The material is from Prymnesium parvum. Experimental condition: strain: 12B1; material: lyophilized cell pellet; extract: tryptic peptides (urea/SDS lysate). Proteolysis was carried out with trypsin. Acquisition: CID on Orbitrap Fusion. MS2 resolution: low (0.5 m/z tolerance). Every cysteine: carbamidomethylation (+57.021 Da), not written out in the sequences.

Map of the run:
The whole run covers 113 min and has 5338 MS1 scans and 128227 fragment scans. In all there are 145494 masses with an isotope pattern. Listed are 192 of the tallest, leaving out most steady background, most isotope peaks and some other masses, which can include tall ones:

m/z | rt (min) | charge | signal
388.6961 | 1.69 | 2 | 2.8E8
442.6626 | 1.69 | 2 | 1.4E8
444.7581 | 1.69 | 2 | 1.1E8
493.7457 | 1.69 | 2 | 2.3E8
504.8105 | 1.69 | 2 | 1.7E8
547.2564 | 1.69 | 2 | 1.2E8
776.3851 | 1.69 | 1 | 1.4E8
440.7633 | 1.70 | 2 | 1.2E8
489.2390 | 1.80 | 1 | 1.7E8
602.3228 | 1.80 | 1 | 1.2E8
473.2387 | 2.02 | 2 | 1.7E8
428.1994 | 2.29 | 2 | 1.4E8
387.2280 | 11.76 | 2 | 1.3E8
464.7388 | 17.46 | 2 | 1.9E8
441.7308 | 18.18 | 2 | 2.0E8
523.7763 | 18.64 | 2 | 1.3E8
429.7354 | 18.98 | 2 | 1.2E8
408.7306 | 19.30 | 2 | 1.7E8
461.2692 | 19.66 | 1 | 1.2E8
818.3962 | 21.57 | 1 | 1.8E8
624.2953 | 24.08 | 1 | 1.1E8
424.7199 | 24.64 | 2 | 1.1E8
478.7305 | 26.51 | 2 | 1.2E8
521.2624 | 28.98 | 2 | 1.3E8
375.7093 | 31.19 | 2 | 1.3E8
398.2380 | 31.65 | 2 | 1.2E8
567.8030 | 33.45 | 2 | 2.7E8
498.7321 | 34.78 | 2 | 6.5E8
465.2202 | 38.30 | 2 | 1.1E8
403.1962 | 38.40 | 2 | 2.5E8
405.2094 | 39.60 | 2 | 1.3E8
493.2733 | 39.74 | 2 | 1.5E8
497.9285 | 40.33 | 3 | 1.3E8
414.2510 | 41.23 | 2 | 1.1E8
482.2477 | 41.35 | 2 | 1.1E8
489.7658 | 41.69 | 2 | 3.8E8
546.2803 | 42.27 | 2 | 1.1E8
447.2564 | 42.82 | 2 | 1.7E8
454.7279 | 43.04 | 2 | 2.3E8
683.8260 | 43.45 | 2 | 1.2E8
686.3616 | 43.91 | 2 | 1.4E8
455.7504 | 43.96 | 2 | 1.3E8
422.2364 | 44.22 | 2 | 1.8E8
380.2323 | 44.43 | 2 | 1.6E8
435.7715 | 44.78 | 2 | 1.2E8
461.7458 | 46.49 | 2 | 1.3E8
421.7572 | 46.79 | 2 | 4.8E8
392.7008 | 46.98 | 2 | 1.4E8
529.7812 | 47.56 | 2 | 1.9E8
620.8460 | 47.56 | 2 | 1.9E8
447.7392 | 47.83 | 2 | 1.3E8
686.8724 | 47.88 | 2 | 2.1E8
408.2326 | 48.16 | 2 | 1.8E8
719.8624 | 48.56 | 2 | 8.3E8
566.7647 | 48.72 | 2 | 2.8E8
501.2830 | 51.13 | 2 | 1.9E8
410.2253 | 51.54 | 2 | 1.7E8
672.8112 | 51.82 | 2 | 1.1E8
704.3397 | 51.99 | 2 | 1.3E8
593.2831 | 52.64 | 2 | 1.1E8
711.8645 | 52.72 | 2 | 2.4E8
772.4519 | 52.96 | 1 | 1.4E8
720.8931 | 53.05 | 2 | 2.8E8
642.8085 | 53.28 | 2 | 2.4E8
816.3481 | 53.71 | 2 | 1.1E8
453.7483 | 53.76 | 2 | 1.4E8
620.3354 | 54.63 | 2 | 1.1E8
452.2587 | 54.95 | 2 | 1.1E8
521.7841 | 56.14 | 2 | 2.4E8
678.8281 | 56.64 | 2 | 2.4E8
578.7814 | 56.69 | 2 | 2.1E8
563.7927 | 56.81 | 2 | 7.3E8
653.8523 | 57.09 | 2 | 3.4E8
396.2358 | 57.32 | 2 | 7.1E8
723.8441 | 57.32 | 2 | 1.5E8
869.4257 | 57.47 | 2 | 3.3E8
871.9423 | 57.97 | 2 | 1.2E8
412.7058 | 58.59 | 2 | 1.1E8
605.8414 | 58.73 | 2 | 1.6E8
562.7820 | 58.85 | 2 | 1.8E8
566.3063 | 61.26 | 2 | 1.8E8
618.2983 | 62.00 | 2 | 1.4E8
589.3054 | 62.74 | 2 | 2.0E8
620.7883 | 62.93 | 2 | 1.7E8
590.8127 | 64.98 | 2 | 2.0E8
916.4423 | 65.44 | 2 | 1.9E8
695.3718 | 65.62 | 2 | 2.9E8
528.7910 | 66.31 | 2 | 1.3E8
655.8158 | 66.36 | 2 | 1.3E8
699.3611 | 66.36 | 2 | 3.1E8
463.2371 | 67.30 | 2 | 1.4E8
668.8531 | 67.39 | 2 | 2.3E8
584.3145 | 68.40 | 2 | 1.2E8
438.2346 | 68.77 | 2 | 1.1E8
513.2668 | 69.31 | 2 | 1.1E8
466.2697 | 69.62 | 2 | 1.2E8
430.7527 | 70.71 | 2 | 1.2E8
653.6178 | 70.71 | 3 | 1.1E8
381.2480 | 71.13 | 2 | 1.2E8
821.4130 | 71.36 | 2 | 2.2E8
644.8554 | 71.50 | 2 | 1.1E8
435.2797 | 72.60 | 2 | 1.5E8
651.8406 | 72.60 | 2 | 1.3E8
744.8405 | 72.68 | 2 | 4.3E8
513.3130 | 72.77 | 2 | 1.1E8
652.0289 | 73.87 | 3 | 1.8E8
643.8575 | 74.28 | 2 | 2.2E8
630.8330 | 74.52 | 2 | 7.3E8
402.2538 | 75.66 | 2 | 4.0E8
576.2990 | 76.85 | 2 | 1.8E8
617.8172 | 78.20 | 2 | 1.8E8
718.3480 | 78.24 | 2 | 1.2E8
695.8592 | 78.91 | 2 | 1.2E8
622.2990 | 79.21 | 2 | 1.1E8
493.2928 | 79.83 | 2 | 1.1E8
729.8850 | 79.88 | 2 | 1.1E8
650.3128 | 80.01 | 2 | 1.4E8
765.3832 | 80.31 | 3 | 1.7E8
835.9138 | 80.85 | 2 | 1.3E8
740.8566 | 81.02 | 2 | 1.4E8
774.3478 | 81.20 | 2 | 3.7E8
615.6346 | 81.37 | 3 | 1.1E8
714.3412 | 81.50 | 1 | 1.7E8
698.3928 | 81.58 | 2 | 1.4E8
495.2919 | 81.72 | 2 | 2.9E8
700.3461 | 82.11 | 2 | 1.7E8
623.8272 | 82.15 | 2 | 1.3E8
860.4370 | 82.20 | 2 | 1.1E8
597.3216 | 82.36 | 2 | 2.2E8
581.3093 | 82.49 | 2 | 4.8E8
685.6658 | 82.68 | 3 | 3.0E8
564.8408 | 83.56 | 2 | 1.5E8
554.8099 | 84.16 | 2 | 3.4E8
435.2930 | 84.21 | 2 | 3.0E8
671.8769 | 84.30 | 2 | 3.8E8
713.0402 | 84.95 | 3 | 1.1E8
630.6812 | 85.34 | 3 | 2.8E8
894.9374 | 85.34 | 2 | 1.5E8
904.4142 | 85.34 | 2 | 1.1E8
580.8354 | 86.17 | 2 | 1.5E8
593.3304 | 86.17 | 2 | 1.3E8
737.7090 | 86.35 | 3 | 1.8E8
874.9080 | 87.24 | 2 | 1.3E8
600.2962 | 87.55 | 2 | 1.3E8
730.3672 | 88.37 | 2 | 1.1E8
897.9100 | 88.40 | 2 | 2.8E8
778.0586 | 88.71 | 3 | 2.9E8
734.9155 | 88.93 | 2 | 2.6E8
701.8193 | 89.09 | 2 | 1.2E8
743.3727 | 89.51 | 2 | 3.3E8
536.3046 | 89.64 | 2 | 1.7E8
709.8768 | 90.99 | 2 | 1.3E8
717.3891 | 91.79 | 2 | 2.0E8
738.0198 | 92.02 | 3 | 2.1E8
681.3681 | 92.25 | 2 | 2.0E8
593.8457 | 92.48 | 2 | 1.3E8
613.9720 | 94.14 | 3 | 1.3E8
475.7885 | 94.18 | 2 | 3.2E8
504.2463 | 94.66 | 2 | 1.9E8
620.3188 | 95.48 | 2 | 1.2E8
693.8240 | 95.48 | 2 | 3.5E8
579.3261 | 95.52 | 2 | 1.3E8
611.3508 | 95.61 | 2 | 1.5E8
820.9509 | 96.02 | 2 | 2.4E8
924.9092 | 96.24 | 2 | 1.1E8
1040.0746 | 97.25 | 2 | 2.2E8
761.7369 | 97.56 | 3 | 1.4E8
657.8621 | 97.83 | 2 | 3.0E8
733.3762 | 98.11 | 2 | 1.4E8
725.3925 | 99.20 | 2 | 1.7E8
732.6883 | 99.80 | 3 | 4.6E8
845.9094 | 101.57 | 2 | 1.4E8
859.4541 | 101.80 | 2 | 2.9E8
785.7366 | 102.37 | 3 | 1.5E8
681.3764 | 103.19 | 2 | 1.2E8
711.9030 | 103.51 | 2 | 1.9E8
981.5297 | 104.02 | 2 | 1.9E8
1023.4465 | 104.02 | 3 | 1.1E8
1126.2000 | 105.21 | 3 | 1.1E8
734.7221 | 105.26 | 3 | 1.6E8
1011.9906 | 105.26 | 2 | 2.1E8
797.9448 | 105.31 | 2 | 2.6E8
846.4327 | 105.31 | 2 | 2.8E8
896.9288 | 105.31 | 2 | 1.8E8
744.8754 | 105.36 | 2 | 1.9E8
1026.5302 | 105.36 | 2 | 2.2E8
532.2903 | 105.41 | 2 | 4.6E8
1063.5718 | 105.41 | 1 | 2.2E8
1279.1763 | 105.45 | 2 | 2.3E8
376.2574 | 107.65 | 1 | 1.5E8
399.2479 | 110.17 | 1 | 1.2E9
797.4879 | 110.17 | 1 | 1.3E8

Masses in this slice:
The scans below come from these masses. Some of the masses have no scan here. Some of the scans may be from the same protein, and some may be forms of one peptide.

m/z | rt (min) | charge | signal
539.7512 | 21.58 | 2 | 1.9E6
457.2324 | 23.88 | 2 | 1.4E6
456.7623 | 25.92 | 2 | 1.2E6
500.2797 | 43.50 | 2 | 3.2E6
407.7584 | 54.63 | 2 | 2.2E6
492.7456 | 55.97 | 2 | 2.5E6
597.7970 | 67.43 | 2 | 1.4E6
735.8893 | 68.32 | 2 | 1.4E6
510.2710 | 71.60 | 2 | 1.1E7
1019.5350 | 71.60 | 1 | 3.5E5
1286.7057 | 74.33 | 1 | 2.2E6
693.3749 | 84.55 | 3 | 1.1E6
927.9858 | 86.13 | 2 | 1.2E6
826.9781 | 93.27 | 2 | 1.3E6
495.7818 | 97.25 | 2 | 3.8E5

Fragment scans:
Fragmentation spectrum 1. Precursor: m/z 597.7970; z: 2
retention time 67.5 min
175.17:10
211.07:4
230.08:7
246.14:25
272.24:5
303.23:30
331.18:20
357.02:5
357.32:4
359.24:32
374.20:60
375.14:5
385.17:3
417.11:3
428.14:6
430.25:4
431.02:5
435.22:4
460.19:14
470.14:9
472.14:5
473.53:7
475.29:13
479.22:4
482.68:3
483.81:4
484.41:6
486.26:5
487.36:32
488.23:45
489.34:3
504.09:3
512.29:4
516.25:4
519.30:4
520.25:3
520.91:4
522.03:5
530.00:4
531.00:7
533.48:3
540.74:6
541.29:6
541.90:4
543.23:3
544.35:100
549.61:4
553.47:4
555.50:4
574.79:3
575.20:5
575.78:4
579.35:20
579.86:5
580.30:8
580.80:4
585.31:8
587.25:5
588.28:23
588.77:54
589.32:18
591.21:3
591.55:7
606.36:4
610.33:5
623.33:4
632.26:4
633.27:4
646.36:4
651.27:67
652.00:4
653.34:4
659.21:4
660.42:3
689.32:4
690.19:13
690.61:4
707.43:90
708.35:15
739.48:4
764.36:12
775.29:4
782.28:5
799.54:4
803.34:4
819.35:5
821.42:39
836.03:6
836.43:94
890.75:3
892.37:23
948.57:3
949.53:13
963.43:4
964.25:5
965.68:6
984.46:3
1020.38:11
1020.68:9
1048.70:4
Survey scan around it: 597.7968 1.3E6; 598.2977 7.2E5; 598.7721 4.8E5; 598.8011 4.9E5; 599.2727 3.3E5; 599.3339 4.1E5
Fragment assignments: 175.17: y1 +R, 303.23: y2 +Q, 374.20: y3 +A, 487.36: y4 +L, 544.35: y5 +G, 707.43: y6 +Y, 836.43: y7 +E, 949.53: y8 +I, 475.29: y8^2, 246.14: b3 +GGM, 359.24: b4 +I, 488.23: b5 +E, 651.27: b6 +Y, 708.35: b7 +G, 821.42: b8 +L, 892.37: b9 +A, 1020.38: b10 +Q, 470.14: b5-H2O, 803.34: b8-H2O, 331.18: a4, 588.77: p-H2O^2, 375.14: y3 iso1, 489.34: b5 iso1
Sequence: GGMIEYGLAQR (confidence 99%)

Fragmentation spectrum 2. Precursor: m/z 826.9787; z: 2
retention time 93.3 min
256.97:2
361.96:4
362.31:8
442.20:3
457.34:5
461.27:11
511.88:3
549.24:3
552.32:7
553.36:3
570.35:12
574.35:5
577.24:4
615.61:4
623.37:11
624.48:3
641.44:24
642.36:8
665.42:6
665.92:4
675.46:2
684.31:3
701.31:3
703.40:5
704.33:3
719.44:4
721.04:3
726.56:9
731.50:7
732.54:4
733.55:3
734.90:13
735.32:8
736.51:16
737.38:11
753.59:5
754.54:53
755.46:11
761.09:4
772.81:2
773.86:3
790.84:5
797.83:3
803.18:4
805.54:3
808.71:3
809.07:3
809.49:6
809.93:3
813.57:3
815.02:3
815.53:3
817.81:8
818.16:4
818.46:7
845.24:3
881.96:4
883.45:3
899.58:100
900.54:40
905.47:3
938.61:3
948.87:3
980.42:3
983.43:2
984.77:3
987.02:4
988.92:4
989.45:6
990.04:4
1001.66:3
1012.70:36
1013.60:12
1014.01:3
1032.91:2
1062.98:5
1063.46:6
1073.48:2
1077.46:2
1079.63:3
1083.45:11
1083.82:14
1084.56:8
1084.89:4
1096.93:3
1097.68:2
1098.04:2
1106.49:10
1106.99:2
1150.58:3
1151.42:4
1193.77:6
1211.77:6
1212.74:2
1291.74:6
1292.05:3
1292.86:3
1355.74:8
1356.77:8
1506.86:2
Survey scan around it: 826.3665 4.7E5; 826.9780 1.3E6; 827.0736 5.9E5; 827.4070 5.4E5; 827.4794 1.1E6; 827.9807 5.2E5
Fragment assignments: 362.31: y3 +SQK, 461.27: y4 +V, 574.35: y5 +I, 703.40: y6 +E, 899.58: y8 +PV, 1012.70: y9 +L, 1083.82: y10 +A, 1211.77: y11 +Q, 1355.74: y13 +GS, 734.90: y14^2 +L, 570.35: b6, 641.44: b7 +A, 754.54: b8 +L, 1079.63: b11 +PVE, 1291.74: b13 +IV, 1506.86: b15 +SQ, 1193.77: y11-H2O, 552.32: b6-H2O, 623.37: b7-H2O, 736.51: b8-H2O, 642.36: b7 iso1, 755.46: b8 iso1, 900.54: y8 iso1, 1013.60: y9 iso1, 1212.74: y11 iso1, 1356.77: y13 iso1
Sequence: AILGSQALPVEIVSQK (confidence 99%)

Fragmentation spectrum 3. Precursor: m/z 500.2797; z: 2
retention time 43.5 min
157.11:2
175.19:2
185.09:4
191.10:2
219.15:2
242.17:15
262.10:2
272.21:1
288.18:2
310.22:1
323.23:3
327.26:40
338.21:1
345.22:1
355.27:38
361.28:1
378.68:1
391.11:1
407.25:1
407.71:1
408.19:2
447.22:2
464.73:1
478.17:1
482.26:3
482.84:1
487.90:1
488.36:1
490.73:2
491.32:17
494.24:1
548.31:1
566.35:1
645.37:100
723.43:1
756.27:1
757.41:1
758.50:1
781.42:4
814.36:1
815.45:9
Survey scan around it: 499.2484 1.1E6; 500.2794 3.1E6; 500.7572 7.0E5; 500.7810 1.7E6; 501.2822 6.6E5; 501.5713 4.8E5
Fragment assignments: 645.37: y6, 323.23: y6^2, 815.45: y8 +GL, 185.09: b2 +LA, 242.17: b3 +G, 355.27: b4 +L, 327.26: a4, 491.32: p-H2O^2
Sequence: LAGLPTGQSR (confidence 99%)

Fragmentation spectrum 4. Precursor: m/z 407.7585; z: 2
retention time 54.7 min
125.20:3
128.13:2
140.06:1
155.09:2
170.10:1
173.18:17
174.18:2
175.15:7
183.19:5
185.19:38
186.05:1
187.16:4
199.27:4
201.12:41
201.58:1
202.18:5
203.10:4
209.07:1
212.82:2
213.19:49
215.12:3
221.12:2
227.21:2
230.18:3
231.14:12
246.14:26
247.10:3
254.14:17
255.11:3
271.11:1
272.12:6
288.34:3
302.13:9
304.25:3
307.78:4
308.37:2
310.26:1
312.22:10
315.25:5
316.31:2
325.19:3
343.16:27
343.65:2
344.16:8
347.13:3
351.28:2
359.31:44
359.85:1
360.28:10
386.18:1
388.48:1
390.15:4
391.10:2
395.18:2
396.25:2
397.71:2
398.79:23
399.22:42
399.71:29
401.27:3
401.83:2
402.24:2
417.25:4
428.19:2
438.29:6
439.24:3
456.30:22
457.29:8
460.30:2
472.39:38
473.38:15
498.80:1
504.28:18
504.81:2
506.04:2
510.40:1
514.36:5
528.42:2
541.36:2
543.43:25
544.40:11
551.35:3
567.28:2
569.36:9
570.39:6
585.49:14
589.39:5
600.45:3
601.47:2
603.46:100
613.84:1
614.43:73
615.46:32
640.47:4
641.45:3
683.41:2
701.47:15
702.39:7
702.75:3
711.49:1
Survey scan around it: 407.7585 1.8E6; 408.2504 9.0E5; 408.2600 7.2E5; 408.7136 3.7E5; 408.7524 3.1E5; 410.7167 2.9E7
Fragment assignments: 175.15: y1 +R, 246.14: y2 +A, 359.31: y3 +L, 472.39: y4 +I, 543.43: y5 +A, 614.43: y6 +A, 701.47: y7 +S, 201.12: b2 +LS, 343.16: b4 +AA, 456.30: b5 +I, 569.36: b6 +L, 640.47: b7 +A, 183.19: b2-H2O, 254.14: b3-H2O, 325.19: b4-H2O, 438.29: b5-H2O, 551.35: b6-H2O, 173.18: a2, 315.25: a4, 541.36: a6, 399.22: p-H2O^2, 457.29: b5 iso1, 473.38: y4 iso1, 544.40: y5 iso1, 615.46: y6 iso1, 702.39: y7 iso1
Sequence: LSAAILAR (confidence 99%)

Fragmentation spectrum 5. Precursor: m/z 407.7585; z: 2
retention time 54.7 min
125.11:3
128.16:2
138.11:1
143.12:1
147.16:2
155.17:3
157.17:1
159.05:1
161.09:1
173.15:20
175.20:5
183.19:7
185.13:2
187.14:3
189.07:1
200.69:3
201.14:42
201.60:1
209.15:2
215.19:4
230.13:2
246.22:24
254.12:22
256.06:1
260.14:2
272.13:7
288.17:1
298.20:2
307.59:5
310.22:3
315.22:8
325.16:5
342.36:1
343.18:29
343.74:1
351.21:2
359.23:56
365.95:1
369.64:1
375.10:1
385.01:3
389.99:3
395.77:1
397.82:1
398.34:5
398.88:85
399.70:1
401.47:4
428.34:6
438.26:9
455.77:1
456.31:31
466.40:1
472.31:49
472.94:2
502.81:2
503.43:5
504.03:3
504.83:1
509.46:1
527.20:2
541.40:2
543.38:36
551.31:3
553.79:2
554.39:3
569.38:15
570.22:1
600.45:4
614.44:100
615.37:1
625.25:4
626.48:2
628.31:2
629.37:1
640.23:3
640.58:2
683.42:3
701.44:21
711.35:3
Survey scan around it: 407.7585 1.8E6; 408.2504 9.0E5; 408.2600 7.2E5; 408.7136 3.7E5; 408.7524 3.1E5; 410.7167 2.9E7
The same precursor as scan 4 and at about the same time. The peaks in common include scan 4's b6, y1, y2, y3, y4, y5, y6 and y7.
Fragment assignments: 175.20: y1 +R, 246.22: y2 +A, 359.23: y3 +L, 472.31: y4 +I, 543.38: y5 +A, 614.44: y6 +A, 701.44: y7 +S, 351.21: y7^2, 201.14: b2 +LS, 272.13: b3 +A, 343.18: b4 +A, 456.31: b5 +I, 569.38: b6 +L, 683.42: y7-H2O, 183.19: b2-H2O, 254.12: b3-H2O, 325.16: b4-H2O, 438.26: b5-H2O, 551.31: b6-H2O, 173.15: a2, 315.22: a4, 428.34: a5, 398.88: p-H2O^2, 570.22: b6 iso1, 615.37: y6 iso1
Sequence: LSAAILAR (confidence 99%)

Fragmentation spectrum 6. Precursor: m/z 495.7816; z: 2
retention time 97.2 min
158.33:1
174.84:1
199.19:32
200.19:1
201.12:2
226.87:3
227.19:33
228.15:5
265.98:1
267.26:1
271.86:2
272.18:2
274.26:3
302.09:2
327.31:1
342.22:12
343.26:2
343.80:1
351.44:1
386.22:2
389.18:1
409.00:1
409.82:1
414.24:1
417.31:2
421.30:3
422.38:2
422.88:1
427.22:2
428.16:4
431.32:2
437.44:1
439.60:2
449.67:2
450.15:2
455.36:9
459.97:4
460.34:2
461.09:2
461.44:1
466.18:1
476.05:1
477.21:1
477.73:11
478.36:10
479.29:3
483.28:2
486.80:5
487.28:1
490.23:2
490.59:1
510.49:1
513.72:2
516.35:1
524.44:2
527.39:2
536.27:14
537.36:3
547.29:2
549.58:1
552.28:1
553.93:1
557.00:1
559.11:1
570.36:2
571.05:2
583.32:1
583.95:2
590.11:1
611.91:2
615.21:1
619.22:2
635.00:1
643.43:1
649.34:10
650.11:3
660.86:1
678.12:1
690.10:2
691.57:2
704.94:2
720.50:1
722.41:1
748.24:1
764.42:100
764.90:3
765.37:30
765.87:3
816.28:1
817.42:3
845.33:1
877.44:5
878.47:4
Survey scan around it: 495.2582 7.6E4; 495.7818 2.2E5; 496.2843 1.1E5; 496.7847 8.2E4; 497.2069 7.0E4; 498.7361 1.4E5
Fragment assignments: 274.26: y2 +VR, 421.30: y3 +F, 536.27: y4 +D, 649.34: y5 +L, 764.42: y6 +D, 877.44: y7 +L, 227.19: b2 +LL, 342.22: b3 +D, 455.36: b4 +L, 570.36: b5 +D, 199.19: a2, 486.80: p-H2O^2, 537.36: y4 iso1, 878.47: y7 iso1
Sequence: LLDLDFVR (confidence 99%)

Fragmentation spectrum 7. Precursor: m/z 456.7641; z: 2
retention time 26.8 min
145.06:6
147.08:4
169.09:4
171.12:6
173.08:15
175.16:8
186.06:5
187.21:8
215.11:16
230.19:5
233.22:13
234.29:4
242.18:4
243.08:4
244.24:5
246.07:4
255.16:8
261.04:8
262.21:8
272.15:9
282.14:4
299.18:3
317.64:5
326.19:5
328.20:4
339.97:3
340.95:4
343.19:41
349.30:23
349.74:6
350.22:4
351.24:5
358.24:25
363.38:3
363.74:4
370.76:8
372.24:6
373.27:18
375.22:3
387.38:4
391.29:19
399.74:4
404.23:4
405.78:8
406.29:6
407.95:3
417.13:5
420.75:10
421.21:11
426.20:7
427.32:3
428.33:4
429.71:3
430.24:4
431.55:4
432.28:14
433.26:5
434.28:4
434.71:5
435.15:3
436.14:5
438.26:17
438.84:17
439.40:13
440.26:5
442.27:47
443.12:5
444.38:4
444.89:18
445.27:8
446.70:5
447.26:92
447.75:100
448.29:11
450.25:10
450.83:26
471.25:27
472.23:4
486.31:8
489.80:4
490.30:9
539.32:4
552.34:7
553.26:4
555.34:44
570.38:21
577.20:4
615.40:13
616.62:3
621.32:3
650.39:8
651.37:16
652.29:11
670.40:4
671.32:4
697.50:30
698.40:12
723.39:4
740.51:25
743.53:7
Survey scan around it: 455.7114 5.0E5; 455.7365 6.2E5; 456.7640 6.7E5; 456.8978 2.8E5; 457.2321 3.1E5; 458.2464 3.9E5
Fragment assignments: 175.16: y1 +R, 246.07: y2 +A, 343.19: y3 +P, 442.27: y4 +V, 555.34: y5 +I, 740.51: y7 +GQ, 173.08: b2 +TA, 230.19: b3 +G, 358.24: b4 +Q, 471.25: b5 +I, 570.38: b6 +V, 326.19: y3-NH3, 723.39: y7-NH3, 552.34: b6-H2O, 650.39: b7-NH3, 145.06: a2, 447.75: p-H2O^2, 443.12: y4 iso1, 472.23: b5 iso1
Sequence: TAGQIVPAR (confidence 99%)

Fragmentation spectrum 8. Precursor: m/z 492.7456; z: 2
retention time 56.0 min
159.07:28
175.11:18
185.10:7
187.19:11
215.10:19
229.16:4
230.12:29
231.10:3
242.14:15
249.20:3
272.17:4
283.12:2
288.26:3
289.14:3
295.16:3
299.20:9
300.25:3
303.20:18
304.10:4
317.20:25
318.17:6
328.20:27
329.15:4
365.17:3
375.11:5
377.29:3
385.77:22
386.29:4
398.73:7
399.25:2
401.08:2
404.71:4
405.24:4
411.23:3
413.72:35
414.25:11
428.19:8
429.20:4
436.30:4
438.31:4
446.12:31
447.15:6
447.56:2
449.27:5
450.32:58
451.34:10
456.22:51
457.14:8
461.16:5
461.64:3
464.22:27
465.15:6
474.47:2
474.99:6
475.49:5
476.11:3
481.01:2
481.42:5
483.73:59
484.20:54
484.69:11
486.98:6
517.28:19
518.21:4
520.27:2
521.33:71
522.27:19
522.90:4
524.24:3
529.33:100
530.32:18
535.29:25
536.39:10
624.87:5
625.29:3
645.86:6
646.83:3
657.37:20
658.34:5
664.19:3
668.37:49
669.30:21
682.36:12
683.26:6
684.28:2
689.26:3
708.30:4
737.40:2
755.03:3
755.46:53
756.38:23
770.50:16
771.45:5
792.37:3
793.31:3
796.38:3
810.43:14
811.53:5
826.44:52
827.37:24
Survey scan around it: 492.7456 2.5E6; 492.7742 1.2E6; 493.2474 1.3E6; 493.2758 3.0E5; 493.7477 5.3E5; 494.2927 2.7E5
Fragment assignments: 175.11: y1 +R, 303.20: y2 +Q, 450.32: y3 +F, 521.33: y4 +A, 668.37: y5 +F, 755.46: y6 +S, 826.44: y7 +A, 413.72: y7^2, 159.07: b2 +SA, 230.12: b3 +A, 317.20: b4 +S, 464.22: b5 +F, 535.29: b6 +A, 682.36: b7 +F, 810.43: b8 +Q, 737.40: y6-H2O, 299.20: b4-H2O, 517.28: b6-H2O, 792.37: b8-H2O, 483.73: p-H2O^2, 451.34: y3 iso1, 465.15: b5 iso1, 518.21: b6-H2O iso1, 522.27: y4 iso1, 536.39: b6 iso1, 669.30: y5 iso1, 683.26: b7 iso1, 756.38: y6 iso1, 811.53: b8 iso1, 827.37: y7 iso1
Sequence: SAASFAFQR (confidence 99%)

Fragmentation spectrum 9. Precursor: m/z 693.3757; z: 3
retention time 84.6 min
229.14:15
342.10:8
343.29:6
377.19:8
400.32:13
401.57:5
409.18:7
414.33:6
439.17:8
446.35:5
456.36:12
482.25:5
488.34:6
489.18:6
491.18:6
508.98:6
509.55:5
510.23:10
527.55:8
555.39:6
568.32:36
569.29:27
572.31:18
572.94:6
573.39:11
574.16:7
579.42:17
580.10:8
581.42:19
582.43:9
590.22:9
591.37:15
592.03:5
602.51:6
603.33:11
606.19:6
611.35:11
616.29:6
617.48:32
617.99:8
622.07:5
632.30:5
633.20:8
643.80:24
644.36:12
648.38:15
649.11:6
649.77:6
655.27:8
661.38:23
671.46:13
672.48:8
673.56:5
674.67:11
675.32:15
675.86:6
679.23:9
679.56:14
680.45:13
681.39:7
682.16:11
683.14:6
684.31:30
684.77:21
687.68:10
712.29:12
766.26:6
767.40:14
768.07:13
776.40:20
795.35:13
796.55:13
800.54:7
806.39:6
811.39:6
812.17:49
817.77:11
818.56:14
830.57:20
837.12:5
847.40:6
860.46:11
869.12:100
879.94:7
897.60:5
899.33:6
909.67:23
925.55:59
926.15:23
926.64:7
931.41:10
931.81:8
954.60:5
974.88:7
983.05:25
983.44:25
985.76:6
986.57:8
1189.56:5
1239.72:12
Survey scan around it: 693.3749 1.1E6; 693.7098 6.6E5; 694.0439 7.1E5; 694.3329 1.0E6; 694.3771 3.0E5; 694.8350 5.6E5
Fragment assignments: 377.19: y3 +TEK, 603.33: y5 +LL, 830.57: y8 +GVA, 931.41: y9 +T, 591.37: y11^2 +HL, 648.38: y12^2 +N, 712.29: y13^2 +Q, 776.40: y14^2 +Q, 812.17: y15^2 +A, 869.12: y16^2 +N, 925.55: y17^2 +I, 617.48: y17^3, 983.05: y18^2 +D, 229.14: b2 +ID, 342.10: b3 +I, 456.36: b4 +N, 655.27: b6 +AQ, 897.60: b8 +QN, 795.35: b15^2, 439.17: b4-NH3, 510.23: b5-NH3, 644.36: b12-H2O^2, 687.68: p-H2O^3
Sequence: IDINAQQNHLTGVALLTEK (confidence 99%)

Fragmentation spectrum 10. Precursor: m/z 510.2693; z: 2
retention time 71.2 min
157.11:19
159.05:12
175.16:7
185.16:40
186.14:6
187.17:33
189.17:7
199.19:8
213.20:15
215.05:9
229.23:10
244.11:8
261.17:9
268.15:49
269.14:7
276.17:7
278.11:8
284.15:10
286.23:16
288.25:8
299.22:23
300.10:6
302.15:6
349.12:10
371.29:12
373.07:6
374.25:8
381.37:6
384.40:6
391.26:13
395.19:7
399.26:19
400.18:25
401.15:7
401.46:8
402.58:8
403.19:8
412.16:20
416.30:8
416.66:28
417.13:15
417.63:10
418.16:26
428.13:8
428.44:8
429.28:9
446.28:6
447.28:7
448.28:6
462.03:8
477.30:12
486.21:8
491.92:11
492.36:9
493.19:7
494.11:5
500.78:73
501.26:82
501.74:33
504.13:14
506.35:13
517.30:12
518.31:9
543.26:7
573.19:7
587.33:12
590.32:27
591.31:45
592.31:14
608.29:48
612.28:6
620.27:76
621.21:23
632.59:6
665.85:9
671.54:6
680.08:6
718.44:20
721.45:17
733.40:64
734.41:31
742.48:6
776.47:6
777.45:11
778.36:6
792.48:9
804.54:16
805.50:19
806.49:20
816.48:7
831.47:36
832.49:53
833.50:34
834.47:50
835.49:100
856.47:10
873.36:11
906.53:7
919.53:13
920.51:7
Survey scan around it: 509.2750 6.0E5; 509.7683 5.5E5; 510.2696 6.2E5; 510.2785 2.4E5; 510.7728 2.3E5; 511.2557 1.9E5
Fragment assignments: 278.11: y2 +MK, 349.12: y3 +A, 477.30: y4 +Q, 608.29: y5 +M, 721.45: y6 +L, 835.49: y7 +N, 906.53: y8 +A, 185.16: b2 +LA, 299.22: b3 +N, 543.26: b5 +LM, 742.48: b7 +QA, 873.36: b8 +M, 261.17: y2-NH3, 395.19: b4-NH3, 856.47: b8-NH3, 157.11: a2, 501.26: p-H2O^2
Sequence: LANLMQAMK (confidence 99%)

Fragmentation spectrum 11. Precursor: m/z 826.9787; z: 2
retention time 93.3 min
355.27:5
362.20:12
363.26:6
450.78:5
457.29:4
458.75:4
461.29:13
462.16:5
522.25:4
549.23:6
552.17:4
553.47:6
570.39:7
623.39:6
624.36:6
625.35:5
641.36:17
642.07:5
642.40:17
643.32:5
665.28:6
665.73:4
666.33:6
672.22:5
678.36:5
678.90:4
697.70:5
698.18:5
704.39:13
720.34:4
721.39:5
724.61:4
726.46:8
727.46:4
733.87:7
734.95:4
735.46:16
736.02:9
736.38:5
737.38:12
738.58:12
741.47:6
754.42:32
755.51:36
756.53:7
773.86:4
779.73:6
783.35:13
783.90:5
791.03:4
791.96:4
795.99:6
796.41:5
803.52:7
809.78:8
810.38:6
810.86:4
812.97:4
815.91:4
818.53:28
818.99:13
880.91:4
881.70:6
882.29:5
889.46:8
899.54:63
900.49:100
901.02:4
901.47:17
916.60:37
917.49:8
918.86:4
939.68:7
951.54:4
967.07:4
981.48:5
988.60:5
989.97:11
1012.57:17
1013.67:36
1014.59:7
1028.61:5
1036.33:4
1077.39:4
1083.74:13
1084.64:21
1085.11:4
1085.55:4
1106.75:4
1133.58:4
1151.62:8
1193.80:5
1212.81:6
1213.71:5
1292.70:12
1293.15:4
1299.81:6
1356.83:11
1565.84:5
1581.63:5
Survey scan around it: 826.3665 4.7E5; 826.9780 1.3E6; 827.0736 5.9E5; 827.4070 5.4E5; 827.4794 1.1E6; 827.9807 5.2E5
The same precursor as scan 2 and at about the same time. Recurring here: that scan's b6, b7, b8, y3, y4, y8, y9 and y10.
Fragment assignments: 362.20: y3 +SQK, 461.29: y4 +V, 899.54: y8, 1012.57: y9 +L, 1083.74: y10 +A, 678.36: y13^2 +GSQ, 355.27: b4, 570.39: b6 +SQ, 641.36: b7 +A, 754.42: b8 +L, 623.39: b7-H2O, 737.38: b8-NH3, 462.16: y4 iso1
Sequence: AILGSQALPVEIVSQK (confidence 99%)

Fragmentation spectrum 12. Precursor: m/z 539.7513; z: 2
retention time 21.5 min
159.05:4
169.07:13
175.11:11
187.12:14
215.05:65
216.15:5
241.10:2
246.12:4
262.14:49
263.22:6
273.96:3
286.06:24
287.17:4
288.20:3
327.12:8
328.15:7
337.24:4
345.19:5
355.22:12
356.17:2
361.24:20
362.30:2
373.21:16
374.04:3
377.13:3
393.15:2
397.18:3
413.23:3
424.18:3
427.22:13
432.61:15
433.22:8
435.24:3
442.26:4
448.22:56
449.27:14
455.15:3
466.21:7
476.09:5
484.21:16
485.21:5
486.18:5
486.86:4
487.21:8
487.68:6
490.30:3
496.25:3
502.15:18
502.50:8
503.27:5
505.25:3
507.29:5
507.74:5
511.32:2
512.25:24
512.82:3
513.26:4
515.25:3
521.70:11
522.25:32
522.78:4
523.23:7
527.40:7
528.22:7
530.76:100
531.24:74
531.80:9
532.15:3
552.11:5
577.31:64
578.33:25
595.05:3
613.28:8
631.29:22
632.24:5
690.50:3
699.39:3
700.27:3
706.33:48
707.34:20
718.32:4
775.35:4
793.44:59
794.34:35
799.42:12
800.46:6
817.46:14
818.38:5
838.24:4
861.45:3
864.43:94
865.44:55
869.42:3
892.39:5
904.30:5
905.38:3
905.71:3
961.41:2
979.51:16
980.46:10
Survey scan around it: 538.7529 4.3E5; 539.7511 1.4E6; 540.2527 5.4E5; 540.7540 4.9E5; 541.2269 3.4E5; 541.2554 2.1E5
Fragment assignments: 175.11: y1 +R, 262.14: y2 +S, 361.24: y3 +V, 448.22: y4 +S, 577.31: y5 +E, 706.33: y6 +E, 793.44: y7 +S, 864.43: y8 +A, 979.51: y9 +D, 215.05: b2 +VD, 286.06: b3 +A, 373.21: b4 +S, 502.15: b5 +E, 631.29: b6 +E, 718.32: b7 +S, 817.46: b8 +V, 775.35: y7-H2O, 961.41: y9-H2O, 355.22: b4-H2O, 484.21: b5-H2O, 613.28: b6-H2O, 700.27: b7-H2O, 799.42: b8-H2O, 187.12: a2, 345.19: a4, 530.76: p-H2O^2, 362.30: y3 iso1, 374.04: b4 iso1, 449.27: y4 iso1, 485.21: b5-H2O iso1, 578.33: y5 iso1, 632.24: b6 iso1, 707.34: y6 iso1, 794.34: y7 iso1, 800.46: b8-H2O iso1, 818.38: b8 iso1, 865.44: y8 iso1, 980.46: y9 iso1
Sequence: VDASEESVSR (confidence 99%)

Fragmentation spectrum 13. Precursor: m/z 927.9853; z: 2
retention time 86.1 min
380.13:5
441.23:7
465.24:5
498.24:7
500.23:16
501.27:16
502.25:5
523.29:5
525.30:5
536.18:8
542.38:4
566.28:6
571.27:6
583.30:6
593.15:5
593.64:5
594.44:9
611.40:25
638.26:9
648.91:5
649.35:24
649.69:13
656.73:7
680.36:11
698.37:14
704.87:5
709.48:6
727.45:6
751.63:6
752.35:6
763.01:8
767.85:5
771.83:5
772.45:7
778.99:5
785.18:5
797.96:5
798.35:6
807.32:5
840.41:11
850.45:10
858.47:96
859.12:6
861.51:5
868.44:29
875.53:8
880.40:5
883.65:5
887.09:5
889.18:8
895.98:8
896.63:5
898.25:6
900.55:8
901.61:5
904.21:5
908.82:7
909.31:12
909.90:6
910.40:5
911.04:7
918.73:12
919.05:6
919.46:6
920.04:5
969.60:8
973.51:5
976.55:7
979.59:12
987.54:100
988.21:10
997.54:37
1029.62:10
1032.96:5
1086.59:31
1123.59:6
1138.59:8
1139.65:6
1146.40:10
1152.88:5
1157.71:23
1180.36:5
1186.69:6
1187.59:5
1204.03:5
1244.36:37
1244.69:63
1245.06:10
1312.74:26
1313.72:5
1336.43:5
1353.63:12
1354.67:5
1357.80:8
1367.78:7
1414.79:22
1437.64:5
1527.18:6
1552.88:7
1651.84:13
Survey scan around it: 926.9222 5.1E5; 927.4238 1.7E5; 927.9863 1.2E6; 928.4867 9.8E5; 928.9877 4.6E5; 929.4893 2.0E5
Fragment assignments: 858.47: y8, 987.54: y9 +E, 1086.59: y10 +V, 1157.71: y11 +A, 1244.69: y12 +S, 1357.80: y13 +I, 1414.79: y14 +G, 441.23: b5, 498.24: b6 +G, 611.40: b7 +I, 698.37: b8 +S, 868.44: b10 +AV, 997.54: b11 +E, 1367.78: b14 +PCL, 1552.88: b16 +NA, 1651.84: b17 +V, 840.41: y8-H2O, 594.44: b7-NH3, 680.36: b8-H2O, 752.35: b9-NH3, 850.45: b10-H2O, 979.59: b11-H2O, 969.60: a11 or y9-H2O, 919.05: p-H2O^2
Sequence: ALGAQGISAVEPCLNAVGK (confidence 99%)

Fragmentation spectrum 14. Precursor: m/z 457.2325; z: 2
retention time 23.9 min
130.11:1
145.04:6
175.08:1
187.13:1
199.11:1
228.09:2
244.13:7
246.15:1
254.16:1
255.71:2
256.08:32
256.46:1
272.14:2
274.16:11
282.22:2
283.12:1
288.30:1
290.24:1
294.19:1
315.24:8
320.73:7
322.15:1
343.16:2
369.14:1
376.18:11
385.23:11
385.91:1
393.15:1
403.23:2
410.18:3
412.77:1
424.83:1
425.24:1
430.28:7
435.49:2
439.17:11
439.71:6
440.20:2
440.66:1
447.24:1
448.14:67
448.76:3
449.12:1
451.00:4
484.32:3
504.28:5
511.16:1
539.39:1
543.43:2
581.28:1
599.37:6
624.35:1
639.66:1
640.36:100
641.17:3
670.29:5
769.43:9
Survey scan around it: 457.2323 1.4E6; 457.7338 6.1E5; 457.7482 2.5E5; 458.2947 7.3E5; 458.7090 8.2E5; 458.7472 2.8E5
Fragment assignments: 244.13: y2 +PK, 315.24: y3 +A, 430.28: y4 +D, 543.43: y5 +I, 640.36: y6 +P, 320.73: y6^2, 769.43: y7 +E, 385.23: y7^2, 145.04: b2 +GS, 274.16: b3 +E, 484.32: b5 +PI, 599.37: b6 +D, 670.29: b7 +A, 376.18: y7-H2O^2, 256.08: b3-H2O, 343.16: a4, 448.14: p-H2O^2, 641.17: y6 iso1
Sequence: GSEPIDAPK (confidence 99%)

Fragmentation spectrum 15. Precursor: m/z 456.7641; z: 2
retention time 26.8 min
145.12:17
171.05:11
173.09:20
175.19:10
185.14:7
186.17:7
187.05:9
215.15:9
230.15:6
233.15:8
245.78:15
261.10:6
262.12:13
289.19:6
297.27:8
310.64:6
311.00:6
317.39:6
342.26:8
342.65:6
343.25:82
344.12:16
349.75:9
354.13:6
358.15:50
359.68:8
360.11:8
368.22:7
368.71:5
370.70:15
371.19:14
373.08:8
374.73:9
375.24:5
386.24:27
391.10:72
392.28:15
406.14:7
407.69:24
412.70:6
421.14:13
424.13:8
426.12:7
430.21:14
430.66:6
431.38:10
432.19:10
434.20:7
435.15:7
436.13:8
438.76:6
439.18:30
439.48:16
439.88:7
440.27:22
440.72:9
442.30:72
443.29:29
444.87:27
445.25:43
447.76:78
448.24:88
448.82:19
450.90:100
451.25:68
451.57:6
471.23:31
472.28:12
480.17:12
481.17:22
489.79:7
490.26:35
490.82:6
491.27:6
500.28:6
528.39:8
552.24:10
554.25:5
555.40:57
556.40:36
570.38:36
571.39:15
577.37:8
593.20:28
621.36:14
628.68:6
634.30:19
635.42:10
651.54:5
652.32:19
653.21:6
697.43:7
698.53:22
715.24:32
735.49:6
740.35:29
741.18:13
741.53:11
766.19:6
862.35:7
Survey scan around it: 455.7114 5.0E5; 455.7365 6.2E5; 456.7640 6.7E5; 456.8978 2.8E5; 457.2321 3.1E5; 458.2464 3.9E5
Same precursor as scan 7 and at about the same time. The peaks in common include that scan's b4, b5, b6, y1, y3, y4, y5 and y7.
Fragment assignments: 175.19: y1 +R, 343.25: y3 +PA, 442.30: y4 +V, 555.40: y5 +I, 342.26: y6^2 +Q, 740.35: y7 +G, 370.70: y7^2, 173.09: b2 +TA, 230.15: b3 +G, 358.15: b4 +Q, 471.23: b5 +I, 570.38: b6 +V, 552.24: b6-H2O, 145.12: a2, 448.24: p-H2O^2, 443.29: y4 iso1, 472.28: b5 iso1, 571.39: b6 iso1, 741.18: y7 iso1
Sequence: TAGQIVPAR (confidence 99%)

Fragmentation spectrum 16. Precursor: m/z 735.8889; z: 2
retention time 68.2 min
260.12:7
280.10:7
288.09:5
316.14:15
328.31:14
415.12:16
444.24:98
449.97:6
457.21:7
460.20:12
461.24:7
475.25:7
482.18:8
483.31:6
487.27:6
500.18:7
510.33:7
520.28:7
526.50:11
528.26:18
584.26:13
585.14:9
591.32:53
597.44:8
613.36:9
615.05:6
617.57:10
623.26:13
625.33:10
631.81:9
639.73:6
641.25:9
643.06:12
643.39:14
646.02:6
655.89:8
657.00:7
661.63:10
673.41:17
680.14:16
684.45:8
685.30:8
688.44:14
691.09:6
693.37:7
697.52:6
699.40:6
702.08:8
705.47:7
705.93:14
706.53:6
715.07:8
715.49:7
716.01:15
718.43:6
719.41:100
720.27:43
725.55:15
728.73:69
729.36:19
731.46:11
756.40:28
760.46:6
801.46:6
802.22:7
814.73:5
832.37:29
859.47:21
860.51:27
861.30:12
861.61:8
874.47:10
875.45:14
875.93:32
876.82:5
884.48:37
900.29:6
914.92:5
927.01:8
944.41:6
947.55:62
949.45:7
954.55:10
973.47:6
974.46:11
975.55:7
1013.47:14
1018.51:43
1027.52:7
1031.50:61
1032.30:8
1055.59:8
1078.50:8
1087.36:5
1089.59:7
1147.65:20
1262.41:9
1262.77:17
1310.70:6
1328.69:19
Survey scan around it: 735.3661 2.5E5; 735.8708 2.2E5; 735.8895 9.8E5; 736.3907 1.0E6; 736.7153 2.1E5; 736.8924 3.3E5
Fragment assignments: none made
Sequence: unknown

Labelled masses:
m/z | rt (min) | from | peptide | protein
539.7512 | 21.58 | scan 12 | VDASEESVSR | Vesicle-fusing ATPase (A0AB34JP80)
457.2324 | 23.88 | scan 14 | GSEPIDAPK | Vesicle-fusing ATPase (A0AB34JP80)
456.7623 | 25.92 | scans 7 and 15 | TAGQIVPAR | Inosine triphosphate pyrophosphatase (A0AB34K9L4)
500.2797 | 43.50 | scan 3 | LAGLPTGQSR | Small multi-drug export protein (A0AB34IQY5)
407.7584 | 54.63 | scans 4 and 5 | LSAAILAR | Vesicle-fusing ATPase (A0AB34JP80)
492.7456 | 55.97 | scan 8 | SAASFAFQR | Vesicle-fusing ATPase (A0AB34JP80)
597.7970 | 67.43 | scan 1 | GGMIEYGLAQR | Vesicle-fusing ATPase (A0AB34JP80)
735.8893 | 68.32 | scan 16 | unlabelled | -
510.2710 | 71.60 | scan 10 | LANLMQAMK | Uncharacterized protein (A0AB34IZX8)
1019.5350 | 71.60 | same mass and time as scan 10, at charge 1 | LANLMQAMK | Uncharacterized protein (A0AB34IZX8)
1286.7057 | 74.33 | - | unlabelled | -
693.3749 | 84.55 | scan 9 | IDINAQQNHLTGVALLTEK | Uncharacterized protein (A0AB34IZX8)
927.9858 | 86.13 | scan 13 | ALGAQGISAVEPCLNAVGK | Vesicle-fusing ATPase (A0AB34JP80)
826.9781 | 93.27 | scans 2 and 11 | AILGSQALPVEIVSQK | Inosine triphosphate pyrophosphatase (A0AB34K9L4)
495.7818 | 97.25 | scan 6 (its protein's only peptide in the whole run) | LLDLDFVR | AB hydrolase-1 domain-containing protein (A0AB34IUI8) (rests on one peptide)

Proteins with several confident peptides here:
- Scans 1, 4, 5, 8, 12, 13 and 14: 6 peptides of Vesicle-fusing ATPase (AB1Y20_018305, A0AB34JP80). These scans cover residues 108-124, 157-166, 437-445, 493-503 and 668-686 of its 725 residues.
- Scans 2, 7, 11 and 15: 2 peptides of Inosine triphosphate pyrophosphatase (AB1Y20_000630, A0AB34K9L4). These scans cover residues 58-73 and 169-177 of its 239 residues.
- Scans 9 and 10: 2 peptides of Uncharacterized protein (AB1Y20_004817, A0AB34IZX8). These scans cover residues 322-330 and 405-423 of its 571 residues.